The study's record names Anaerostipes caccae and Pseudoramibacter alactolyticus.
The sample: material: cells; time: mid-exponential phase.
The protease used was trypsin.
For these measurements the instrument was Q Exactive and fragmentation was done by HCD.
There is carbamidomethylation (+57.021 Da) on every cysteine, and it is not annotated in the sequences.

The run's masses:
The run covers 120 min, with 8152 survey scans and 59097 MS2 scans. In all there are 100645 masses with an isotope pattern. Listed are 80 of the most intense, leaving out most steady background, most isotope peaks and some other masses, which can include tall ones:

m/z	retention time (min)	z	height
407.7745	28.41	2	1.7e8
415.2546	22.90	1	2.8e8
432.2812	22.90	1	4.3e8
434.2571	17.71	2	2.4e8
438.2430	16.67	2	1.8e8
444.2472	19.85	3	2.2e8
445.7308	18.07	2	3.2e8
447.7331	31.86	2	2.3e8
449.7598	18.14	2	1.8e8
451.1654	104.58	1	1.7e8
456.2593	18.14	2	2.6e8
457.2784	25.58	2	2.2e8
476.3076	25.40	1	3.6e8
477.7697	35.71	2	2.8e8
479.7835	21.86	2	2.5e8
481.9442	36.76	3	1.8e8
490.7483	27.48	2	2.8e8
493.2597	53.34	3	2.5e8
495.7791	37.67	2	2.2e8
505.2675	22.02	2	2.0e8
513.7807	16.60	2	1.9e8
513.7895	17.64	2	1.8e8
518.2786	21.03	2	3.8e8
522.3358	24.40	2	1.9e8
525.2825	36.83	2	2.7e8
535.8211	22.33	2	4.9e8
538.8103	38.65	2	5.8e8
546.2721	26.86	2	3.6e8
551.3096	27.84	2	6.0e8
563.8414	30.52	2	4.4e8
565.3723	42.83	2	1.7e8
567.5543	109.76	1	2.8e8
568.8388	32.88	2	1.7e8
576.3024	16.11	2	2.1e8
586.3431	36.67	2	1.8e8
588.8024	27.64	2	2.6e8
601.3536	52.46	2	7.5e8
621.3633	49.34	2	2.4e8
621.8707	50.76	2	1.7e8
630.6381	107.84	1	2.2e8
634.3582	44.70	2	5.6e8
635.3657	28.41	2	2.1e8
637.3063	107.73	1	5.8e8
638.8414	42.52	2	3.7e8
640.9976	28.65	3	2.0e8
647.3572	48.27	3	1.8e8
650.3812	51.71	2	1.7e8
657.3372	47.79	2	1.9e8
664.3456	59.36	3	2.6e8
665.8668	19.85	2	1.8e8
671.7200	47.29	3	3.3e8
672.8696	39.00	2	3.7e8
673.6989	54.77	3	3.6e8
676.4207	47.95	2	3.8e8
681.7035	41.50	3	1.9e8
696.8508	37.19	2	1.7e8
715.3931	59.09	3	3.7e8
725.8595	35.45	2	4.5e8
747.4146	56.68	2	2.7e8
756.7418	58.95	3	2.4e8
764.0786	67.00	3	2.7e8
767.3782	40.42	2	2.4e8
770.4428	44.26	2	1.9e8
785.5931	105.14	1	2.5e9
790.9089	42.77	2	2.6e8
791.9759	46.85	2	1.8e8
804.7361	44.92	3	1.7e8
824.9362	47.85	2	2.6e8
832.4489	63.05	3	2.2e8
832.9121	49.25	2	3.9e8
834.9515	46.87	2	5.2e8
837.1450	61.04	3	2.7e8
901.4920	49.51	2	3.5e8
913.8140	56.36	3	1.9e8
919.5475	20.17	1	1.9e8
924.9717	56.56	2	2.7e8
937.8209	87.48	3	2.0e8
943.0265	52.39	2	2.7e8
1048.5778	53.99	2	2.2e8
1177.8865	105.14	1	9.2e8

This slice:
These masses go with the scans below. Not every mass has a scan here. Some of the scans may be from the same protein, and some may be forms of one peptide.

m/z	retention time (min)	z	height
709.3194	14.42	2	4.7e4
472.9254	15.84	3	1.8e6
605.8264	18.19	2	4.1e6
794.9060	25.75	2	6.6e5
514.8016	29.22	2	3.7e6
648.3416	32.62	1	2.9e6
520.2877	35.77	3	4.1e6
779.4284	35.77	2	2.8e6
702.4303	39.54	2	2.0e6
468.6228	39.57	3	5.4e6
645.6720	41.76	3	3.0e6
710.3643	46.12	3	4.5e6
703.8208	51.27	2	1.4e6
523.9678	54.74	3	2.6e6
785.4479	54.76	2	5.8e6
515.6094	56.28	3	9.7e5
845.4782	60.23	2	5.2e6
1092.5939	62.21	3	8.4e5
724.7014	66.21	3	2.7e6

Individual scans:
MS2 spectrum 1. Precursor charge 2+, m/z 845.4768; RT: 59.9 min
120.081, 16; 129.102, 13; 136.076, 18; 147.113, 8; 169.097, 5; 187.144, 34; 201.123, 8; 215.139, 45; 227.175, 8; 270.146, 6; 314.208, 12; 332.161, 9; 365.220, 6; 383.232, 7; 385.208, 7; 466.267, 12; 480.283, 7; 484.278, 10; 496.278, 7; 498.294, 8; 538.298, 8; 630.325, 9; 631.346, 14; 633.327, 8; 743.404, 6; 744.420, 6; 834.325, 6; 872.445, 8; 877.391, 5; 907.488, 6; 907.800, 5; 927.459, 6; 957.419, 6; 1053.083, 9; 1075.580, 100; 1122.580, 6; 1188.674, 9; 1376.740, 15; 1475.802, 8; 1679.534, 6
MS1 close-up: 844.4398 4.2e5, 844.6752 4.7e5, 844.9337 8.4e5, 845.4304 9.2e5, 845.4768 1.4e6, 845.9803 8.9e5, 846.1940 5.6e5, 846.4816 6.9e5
Likeliest peptide: TLVSTLPAYLNALEGK
Est. probability: 99%
Fragment annotation:
* 1075.58 = y10
* 215.14 = b2
* 187.14 = a2
* 136.08 = Y immonium
* 1376.74 = y13
* 631.35 = y6
* 129.10 = y1-18
* 314.21 = b3
* 484.28 = b5-18
* 332.16 = internal-PAY
* 630.33 = internal-PAYLNA
* 1188.67 = y11
* 538.30 = y10^2
* 147.11 = y1
* 1475.80 = y14
* 383.23 = b4-18
* 907.49 = y8
* 744.42 = y7
* 169.10 = internal-PA

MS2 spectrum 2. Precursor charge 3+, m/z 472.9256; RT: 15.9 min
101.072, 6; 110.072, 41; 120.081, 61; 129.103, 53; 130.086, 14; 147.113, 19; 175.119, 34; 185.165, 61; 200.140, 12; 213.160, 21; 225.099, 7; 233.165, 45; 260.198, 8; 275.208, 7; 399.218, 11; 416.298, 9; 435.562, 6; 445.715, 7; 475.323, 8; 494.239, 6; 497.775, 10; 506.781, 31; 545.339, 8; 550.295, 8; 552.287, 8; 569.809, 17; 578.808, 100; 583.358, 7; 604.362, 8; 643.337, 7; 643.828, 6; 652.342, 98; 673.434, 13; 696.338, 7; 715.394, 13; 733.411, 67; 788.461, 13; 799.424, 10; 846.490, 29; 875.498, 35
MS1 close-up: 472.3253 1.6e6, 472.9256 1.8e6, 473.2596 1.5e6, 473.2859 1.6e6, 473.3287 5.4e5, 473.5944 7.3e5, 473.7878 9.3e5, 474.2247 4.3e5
Likeliest peptide: IFGSHSDKELKR
Est. probability: 99%
Fragment annotation:
* 578.81 = y10^2
* 652.34 = y11^2
* 120.08 = F immonium
* 233.17 = a2
* 110.07 = H immonium
* 875.50 = y7
* 175.12 = y1
* 506.78 = y8^2
* 788.46 = y6
* 673.43 = y5
* 200.14 = y3-17^2
* 497.78 = y8-18^2
* 416.30 = y3
* 550.30 = y9^2
* 545.34 = y4
* 225.10 = internal-SH
* 643.34 = y11-18^2
* 643.83 = y11-17^2

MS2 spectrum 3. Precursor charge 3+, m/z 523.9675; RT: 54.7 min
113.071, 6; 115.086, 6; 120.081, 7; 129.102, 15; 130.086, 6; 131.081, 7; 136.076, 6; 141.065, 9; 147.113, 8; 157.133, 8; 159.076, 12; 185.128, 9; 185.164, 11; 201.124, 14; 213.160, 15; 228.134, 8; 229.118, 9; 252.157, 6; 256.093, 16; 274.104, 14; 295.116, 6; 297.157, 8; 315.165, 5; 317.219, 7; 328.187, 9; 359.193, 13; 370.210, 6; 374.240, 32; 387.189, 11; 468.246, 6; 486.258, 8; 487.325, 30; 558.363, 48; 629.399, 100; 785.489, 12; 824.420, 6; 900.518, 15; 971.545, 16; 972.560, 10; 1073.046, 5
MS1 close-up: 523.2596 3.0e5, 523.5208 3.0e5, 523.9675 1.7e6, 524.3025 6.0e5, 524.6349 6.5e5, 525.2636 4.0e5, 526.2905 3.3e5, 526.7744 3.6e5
Likeliest peptide: GTDIVLADGVAALGGLK
Est. probability: 99%
Fragment annotation:
* 629.40 = y7
* 558.36 = y6
* 374.24 = y4
* 487.33 = y5
* 971.55 = y11
* 256.09 = b3-18
* 900.52 = y10
* 129.10 = y1-18
* 213.16 = internal-IV
* 274.10 = b3
* 201.12 = internal-DI-28
* 359.19 = a4
* 785.49 = y9
* 159.08 = b2
* 387.19 = b4
* 185.16 = internal-IV-28
* 185.13 = internal-LA
* 141.07 = b2-18
* 229.12 = internal-DI
* 328.19 = internal-DIV
* 147.11 = y1
* 228.13 = internal-GVA
* 157.13 = internal-LA-28
* 486.26 = b5
* 317.22 = y3
* 131.08 = a2
* 824.42 = b9-18
* 468.25 = b5-18
* 130.09 = y1-17

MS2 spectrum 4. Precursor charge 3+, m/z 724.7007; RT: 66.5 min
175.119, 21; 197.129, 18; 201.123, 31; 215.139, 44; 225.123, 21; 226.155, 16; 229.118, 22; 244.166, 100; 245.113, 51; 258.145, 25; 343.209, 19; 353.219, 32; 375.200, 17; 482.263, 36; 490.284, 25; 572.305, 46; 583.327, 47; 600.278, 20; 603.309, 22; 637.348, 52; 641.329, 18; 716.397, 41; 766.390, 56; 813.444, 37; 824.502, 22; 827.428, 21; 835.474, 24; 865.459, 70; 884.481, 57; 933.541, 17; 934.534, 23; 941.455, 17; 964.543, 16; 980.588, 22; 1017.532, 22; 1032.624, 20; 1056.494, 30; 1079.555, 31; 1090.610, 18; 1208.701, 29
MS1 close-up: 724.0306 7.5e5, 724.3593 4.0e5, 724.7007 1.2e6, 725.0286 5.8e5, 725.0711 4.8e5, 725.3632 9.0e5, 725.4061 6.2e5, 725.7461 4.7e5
Likeliest peptide: DLHYAIVDEVDSVLIDEAR
Est. probability: 90%
Fragment annotation:
* 884.48 = y8-18
* 716.40 = y6
* 201.12 = a2
* 1056.49 = b9
* 229.12 = b2
* 603.31 = y5
* 1017.53 = y9
* 175.12 = y1
* 600.28 = b5
* 375.20 = y3
Looks chimeric with: KVVVIGGGNVGLDVVEFFAPR, 3+, precursor 724.75. Ions: y3 343.21, y5 637.35, y6 766.39, b9 824.50, y7 865.46, b11 980.59, y9 1079.56, b13 1208.70

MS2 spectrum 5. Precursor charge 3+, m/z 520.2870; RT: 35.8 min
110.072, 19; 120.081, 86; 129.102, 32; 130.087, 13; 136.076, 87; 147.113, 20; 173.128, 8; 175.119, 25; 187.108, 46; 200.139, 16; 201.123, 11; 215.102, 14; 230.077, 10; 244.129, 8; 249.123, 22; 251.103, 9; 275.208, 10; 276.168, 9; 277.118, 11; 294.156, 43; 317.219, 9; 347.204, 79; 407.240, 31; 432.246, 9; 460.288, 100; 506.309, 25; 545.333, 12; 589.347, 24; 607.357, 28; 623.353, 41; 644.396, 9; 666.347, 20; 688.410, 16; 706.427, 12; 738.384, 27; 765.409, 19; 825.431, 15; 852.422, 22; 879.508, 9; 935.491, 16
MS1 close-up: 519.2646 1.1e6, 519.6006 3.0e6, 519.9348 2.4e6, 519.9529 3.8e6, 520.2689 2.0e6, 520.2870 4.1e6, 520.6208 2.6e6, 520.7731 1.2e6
Likeliest peptide: GVHIVTVNDYLATR selected as M+1
Est. probability: 99%
Fragment annotation:
* 460.29 = y4
* 136.08 = Y immonium
* 347.20 = y3
* 294.16 = b3
* 623.35 = y5
* 129.10 = a2
* 407.24 = b4
* 607.36 = b6
* 738.38 = y6
* 175.12 = y1
* 506.31 = b5
* 589.35 = b6-18
* 852.42 = y7
* 110.07 = H immonium
* 935.49 = b9
* 688.41 = b7-18
* 706.43 = b7
* 201.12 = internal-VT
* 230.08 = internal-ND
* 276.17 = y2
* 173.13 = internal-VT-28

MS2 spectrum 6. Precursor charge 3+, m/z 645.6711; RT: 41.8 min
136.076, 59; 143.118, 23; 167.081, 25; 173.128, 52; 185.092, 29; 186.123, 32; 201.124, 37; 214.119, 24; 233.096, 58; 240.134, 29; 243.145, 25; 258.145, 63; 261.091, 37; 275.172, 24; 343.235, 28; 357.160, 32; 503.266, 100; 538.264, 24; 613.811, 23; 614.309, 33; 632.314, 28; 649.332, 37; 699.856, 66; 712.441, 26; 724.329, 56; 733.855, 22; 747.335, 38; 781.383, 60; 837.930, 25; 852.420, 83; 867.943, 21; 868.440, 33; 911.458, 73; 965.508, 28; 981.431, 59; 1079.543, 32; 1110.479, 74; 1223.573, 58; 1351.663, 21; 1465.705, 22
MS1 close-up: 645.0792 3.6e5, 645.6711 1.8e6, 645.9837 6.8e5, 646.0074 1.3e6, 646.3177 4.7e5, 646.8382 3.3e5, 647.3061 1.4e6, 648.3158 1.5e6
Likeliest peptide: ISGIVNKIESFDEPMQK
Est. probability: 99%
Fragment annotation:
* 503.27 = y4
* 1110.48 = y9
* 911.46 = y16^2
* 258.15 = b3
* 981.43 = y8
* 1223.57 = y10
* 173.13 = a2
* 747.34 = y6
* 201.12 = b2
* 868.44 = y15^2+i
* 186.12 = internal-VN-28
* 357.16 = internal-PMQ
* 240.13 = b3-18
* 632.31 = y5
* 712.44 = b7
* 243.15 = internal-NK
* 214.12 = internal-VN
* 275.17 = y2
* 1465.71 = y12
* 867.94 = y15^2
* 1351.66 = y11

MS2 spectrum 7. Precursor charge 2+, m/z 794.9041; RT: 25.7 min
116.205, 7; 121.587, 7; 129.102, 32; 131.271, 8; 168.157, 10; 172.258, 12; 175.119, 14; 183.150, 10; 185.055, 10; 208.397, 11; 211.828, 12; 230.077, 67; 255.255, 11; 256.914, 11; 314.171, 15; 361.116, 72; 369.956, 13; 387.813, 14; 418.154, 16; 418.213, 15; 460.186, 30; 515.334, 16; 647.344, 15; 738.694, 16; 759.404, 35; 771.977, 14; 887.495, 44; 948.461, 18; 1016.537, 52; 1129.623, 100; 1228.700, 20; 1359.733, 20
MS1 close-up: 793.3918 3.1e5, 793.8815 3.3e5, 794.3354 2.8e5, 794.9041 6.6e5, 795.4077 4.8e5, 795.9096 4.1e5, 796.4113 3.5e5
Likeliest peptide: DNMVIEKEDLVQR
Est. probability: 99%
Fragment annotation:
* 1129.62 = y9
* 361.12 = b3
* 230.08 = b2
* 1016.54 = y8
* 887.50 = y7
* 759.40 = y6
* 460.19 = b4
* 1228.70 = y10
* 1359.73 = y11
* 515.33 = y4
* 175.12 = y1

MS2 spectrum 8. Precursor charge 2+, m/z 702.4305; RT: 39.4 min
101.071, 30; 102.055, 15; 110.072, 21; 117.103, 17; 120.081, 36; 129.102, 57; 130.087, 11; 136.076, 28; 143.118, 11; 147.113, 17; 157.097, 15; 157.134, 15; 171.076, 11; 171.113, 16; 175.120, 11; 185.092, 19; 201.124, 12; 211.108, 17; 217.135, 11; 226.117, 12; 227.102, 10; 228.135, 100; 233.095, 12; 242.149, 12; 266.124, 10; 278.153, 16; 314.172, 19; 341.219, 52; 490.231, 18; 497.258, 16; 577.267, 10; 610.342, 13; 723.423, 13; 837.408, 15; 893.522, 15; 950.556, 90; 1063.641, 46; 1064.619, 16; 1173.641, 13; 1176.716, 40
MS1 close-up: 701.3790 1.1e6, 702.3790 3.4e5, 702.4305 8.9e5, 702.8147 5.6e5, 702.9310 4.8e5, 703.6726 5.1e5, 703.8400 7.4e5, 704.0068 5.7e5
Likeliest peptide: VQLIGGIILHQGR
Est. probability: 99%
Fragment annotation:
* 228.14 = b2
* 950.56 = y9
* 341.22 = b3
* 1063.64 = y10
* 1176.72 = y11
* 101.07 = Q immonium
* 110.07 = H immonium
* 211.11 = b2-17
* 497.26 = y4
* 171.11 = internal-IG
* 893.52 = y8
* 723.42 = y6
* 610.34 = y5
* 242.15 = internal-QL
* 175.12 = y1
* 143.12 = internal-IG-28
* 266.12 = internal-HQ

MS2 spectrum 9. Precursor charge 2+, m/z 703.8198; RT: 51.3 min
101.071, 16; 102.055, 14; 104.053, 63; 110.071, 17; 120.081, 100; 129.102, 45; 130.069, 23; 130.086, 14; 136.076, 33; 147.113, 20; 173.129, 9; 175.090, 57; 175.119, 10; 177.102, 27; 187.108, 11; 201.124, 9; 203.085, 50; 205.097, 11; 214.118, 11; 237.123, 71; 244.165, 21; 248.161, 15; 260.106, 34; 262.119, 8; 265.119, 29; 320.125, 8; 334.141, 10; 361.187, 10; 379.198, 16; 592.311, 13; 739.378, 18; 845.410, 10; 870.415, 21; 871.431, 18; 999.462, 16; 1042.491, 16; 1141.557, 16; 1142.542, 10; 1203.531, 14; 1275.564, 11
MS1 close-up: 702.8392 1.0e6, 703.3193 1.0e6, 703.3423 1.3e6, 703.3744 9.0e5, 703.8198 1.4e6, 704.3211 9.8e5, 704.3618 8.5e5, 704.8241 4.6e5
Likeliest peptide: MAGFEMFNVMTK selected as M+1
Est. probability: 99%
Fragment annotation:
* 120.08 = F immonium
* 104.05 = M immonium
* 175.09 = a2
* 203.09 = b2
* 129.10 = y1-18
* 260.11 = b3
* 177.10 = internal-GF-28
* 870.42 = y7
* 147.11 = y1
* 739.38 = y6
* 999.46 = y8
* 379.20 = y3
* 248.16 = y2
* 1203.53 = y10
* 102.06 = E immonium
* 130.09 = y1-17
* 592.31 = y5
* 214.12 = internal-NV
* 205.10 = internal-GF
* 361.19 = y3-18
* 334.14 = internal-GFE
* 262.12 = internal-FN

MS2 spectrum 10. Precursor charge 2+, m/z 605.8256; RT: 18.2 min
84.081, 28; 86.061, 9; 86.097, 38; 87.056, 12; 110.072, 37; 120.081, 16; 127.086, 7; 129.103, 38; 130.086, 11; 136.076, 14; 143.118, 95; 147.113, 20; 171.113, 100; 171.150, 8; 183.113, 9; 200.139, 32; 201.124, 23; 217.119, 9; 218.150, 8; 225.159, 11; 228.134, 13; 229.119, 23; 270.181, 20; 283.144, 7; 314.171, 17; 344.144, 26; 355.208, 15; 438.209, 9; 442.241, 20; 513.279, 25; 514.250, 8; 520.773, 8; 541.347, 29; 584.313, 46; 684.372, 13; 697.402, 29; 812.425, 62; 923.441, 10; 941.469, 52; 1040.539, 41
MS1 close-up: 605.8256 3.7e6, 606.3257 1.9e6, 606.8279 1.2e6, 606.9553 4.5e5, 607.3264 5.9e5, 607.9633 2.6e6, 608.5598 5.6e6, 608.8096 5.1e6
Likeliest peptide: AVVEDIAASHAK
Est. probability: 99%
Fragment annotation:
* 171.11 = b2
* 143.12 = a2
* 812.43 = y8
* 941.47 = y9
* 584.31 = y6
* 1040.54 = y10
* 129.10 = y1-18
* 86.10 = L/I immonium
* 110.07 = H immonium
* 200.14 = y2-18
* 697.40 = y7
* 84.08 = K-17 immonium
* 344.14 = internal-VED
* 513.28 = y5
* 201.12 = y2-17
* 229.12 = internal-VE
* 270.18 = b3
* 147.11 = y1
* 442.24 = y4
* 355.21 = y3
* 130.09 = y1-17
* 218.15 = y2
* 514.25 = b5
* 520.77 = y10^2

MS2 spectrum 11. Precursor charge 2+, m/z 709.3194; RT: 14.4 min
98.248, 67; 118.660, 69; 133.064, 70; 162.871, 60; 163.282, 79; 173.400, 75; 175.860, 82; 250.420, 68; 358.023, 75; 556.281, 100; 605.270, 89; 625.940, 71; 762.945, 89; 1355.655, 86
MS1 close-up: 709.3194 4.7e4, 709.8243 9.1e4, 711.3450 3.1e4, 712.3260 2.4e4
Likeliest peptide: IGRNDPCPCGSGK
Est. probability: 60%
Fragment annotation:
* 556.28 = b5
* 605.27 = y6

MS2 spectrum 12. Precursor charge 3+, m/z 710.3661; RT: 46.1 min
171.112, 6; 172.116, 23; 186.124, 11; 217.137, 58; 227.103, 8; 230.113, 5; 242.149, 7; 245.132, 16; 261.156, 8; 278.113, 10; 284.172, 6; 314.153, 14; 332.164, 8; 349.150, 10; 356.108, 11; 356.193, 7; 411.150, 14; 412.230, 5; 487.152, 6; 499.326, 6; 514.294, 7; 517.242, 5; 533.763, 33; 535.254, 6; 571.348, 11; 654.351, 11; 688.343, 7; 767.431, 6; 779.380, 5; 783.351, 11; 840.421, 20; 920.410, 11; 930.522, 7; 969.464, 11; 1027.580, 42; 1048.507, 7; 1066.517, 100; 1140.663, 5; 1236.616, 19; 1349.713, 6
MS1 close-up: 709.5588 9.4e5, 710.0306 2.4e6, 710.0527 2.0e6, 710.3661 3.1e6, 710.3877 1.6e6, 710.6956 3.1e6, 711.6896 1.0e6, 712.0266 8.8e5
Likeliest peptide: MISVYNALGIPEGEEIQHK selected as M+1
Est. probability: 99%
Fragment annotation:
* 1066.52 = y9
* 217.14 = a2
* 533.76 = y9^2
* 840.42 = y7
* 1236.62 = y11
* 245.13 = b2
* 314.15 = b3-18
* 654.35 = y5
* 969.46 = y8
* 278.11 = internal-YN
* 349.15 = internal-YNA
* 227.10 = internal-PE
* 332.16 = b3
* 242.15 = internal-IQ
* 1048.51 = y9-18
* 356.19 = internal-NALG
* 171.11 = internal-LG
* 284.17 = y2
* 1349.71 = y12
* 412.23 = y3
* 779.38 = b7

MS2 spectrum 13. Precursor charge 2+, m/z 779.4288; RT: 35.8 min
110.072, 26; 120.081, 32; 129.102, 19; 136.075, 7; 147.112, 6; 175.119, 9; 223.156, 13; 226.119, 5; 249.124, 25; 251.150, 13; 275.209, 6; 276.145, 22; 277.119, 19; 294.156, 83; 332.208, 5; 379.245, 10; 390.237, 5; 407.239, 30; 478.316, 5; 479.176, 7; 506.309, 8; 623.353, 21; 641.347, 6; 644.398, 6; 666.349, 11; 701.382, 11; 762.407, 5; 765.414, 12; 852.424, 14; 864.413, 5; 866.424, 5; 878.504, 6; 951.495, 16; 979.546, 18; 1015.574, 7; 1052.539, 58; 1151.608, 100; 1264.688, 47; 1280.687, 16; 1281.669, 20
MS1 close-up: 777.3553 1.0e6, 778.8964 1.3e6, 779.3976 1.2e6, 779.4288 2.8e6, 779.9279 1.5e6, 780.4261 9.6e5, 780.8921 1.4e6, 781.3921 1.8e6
Likeliest peptide: GVHIVTVNDYLATR
Est. probability: 99%
Fragment annotation:
* 1151.61 = y10
* 294.16 = b3
* 1052.54 = y9
* 1264.69 = y11
* 407.24 = b4
* 110.07 = H immonium
* 276.15 = b3-18
* 623.35 = y5
* 129.10 = a2
* 951.50 = y8
* 852.42 = y7
* 223.16 = internal-HI-28
* 251.15 = internal-HI
* 701.38 = y12^2
* 379.25 = a4
* 175.12 = y1
* 506.31 = b5
* 136.08 = Y immonium
* 478.32 = a5
Looks chimeric with: FESDVTIVFEDKK, 2+, precursor 778.90. Ions: y1 147.11, y2 275.21, b2 277.12, y3 390.24, b4 479.18, y5 666.35, y6 765.41, y7 878.50, y8 979.55

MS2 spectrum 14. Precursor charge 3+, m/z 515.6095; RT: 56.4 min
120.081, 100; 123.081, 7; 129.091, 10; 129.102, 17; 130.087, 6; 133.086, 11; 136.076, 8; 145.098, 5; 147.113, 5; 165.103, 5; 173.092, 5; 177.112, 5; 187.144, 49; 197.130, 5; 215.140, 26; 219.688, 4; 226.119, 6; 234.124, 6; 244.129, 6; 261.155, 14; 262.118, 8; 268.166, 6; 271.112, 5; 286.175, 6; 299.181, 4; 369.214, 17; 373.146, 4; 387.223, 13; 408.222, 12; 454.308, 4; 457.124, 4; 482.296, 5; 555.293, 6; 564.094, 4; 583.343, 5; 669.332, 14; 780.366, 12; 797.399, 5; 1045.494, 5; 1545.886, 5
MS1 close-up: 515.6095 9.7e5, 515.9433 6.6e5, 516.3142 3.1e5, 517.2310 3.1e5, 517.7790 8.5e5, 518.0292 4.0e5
Likeliest peptide: TLATITFQNFFNK
Est. probability: 99%
Fragment annotation:
* 120.08 = F immonium
* 187.14 = a2
* 215.14 = b2
* 129.10 = y1-18
* 369.21 = b4-18
* 261.16 = y2
* 669.33 = y5
* 387.22 = b4
* 408.22 = y3
* 780.37 = y6-17
* 262.12 = internal-NF
* 555.29 = y4
* 234.12 = internal-NF-28
* 244.13 = y2-17
* 130.09 = y1-17
* 286.18 = b3
* 268.17 = b3-18
* 147.11 = y1
* 1045.49 = y8
* 797.40 = y6
* 197.13 = b2-18
* 145.10 = internal-AT-28
* 173.09 = internal-AT
* 482.30 = b5-18
* 583.34 = b6-18

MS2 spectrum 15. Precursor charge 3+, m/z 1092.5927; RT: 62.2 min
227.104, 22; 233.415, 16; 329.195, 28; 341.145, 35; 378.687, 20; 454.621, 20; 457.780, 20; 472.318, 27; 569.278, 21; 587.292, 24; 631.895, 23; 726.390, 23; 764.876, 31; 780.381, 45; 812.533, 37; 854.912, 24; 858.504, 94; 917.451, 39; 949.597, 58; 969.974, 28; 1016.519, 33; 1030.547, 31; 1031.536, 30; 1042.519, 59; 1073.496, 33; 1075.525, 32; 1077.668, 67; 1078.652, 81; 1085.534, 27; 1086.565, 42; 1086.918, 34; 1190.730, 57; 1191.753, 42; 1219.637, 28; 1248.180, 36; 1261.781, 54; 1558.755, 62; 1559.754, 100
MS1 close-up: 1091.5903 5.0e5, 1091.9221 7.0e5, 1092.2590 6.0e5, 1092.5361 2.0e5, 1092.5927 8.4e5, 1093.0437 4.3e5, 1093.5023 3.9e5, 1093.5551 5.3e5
Likeliest peptide: KVEEFFHIDNLADPEN[Deamidated]LAIQHNIILALR selected as M+2
Est. probability: 55%
Close rivals: KVEEFFHIDNLADPENLAIQHNIILALR selected as M+3 [35%]
The extra dalton could be deamidation or an isotope peak.
Fragment annotation, taking the likeliest candidate:
* 1559.75 = b13+i
* 858.50 = y15^2
* 1077.67 = y9
* 1558.76 = b13
* 1042.52 = b18^2
* 949.60 = y8
* 1190.73 = y10
* 1261.78 = y11
* 780.38 = b6
* 917.45 = b7
* 812.53 = y7
* 1030.55 = b8
* 472.32 = y4
* 227.10 = internal-PE

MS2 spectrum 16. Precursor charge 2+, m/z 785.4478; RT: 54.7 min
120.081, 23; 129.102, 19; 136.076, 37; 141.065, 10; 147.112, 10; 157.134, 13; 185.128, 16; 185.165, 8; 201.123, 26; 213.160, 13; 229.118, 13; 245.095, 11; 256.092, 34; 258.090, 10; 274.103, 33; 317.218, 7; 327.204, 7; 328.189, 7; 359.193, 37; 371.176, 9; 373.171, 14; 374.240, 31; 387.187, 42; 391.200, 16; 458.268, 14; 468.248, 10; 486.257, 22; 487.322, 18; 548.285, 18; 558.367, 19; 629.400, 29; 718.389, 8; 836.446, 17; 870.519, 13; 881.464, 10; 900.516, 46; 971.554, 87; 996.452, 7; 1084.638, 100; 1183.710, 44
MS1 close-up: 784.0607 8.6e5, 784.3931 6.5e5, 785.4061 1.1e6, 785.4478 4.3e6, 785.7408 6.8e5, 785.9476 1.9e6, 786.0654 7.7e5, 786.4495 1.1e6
Same neutral mass as scan 3, at another charge and at about the same time. The peaks in common include that scan's y1, y3, y4, y5, y6, y7, y10 and y11.
Likeliest peptide: GTDIVLADGVAALGGLK
Est. probability: 99%
Fragment annotation:
* 1084.64 = y12
* 971.55 = y11
* 900.52 = y10
* 1183.71 = y13
* 387.19 = b4
* 359.19 = a4
* 256.09 = b3-18
* 274.10 = b3
* 374.24 = y4
* 629.40 = y7
* 201.12 = internal-DI-28
* 486.26 = b5
* 129.10 = y1-18
* 558.37 = y6
* 487.32 = y5
* 185.13 = internal-LA
* 229.12 = internal-DI
* 157.13 = internal-LA-28
* 213.16 = internal-IV
* 468.25 = b5-18
* 147.11 = y1
* 141.07 = b2-18
* 185.17 = internal-IV-28
* 317.22 = y3
* 328.19 = internal-DIV

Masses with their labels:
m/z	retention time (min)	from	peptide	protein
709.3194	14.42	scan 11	IGRNDPCPCGSGK (uncertain)	secA, if the peptide is right
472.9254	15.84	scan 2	IFGSHSDKELKR	secA
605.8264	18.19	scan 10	AVVEDIAASHAK	secA
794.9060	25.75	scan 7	DNMVIEKEDLVQR	secA
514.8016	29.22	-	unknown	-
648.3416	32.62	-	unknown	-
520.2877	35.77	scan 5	GVHIVTVNDYLATR selected as M+1	secA
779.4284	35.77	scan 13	GVHIVTVNDYLATR	secA
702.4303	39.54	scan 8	VQLIGGIILHQGR	secA
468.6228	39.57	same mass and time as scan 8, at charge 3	VQLIGGIILHQGR	secA
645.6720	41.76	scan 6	ISGIVNKIESFDEPMQK	secA
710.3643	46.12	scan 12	MISVYNALGIPEGEEIQHK selected as M+1	secA
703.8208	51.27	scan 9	MAGFEMFNVMTK selected as M+1	secA
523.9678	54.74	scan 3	GTDIVLADGVAALGGLK	secA
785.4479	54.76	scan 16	GTDIVLADGVAALGGLK	secA
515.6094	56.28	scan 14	TLATITFQNFFNK	secA
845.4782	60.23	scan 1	TLVSTLPAYLNALEGK	secA
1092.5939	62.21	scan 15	KVEEFFHIDNLADPEN[Deamidated]LAIQHNIILALR selected as M+2 (uncertain)	secA
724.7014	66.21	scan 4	DLHYAIVDEVDSVLIDEAR	secA

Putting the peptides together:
- Scans 1, 2, 3, 4, 5, 6, 7, 8, 9, 10, 12, 13, 14, 15 and 16: 13 peptides of Protein translocase subunit SecA (secA, B0MH00, Anaerostipes caccae). These scans cover residues 7-35, 84-96, 107-136, 187-218, 288-315, 371-383, 437-448, 510-526, 574-592 and 775-786 of its 855 residues. Scan 11 may belong here too.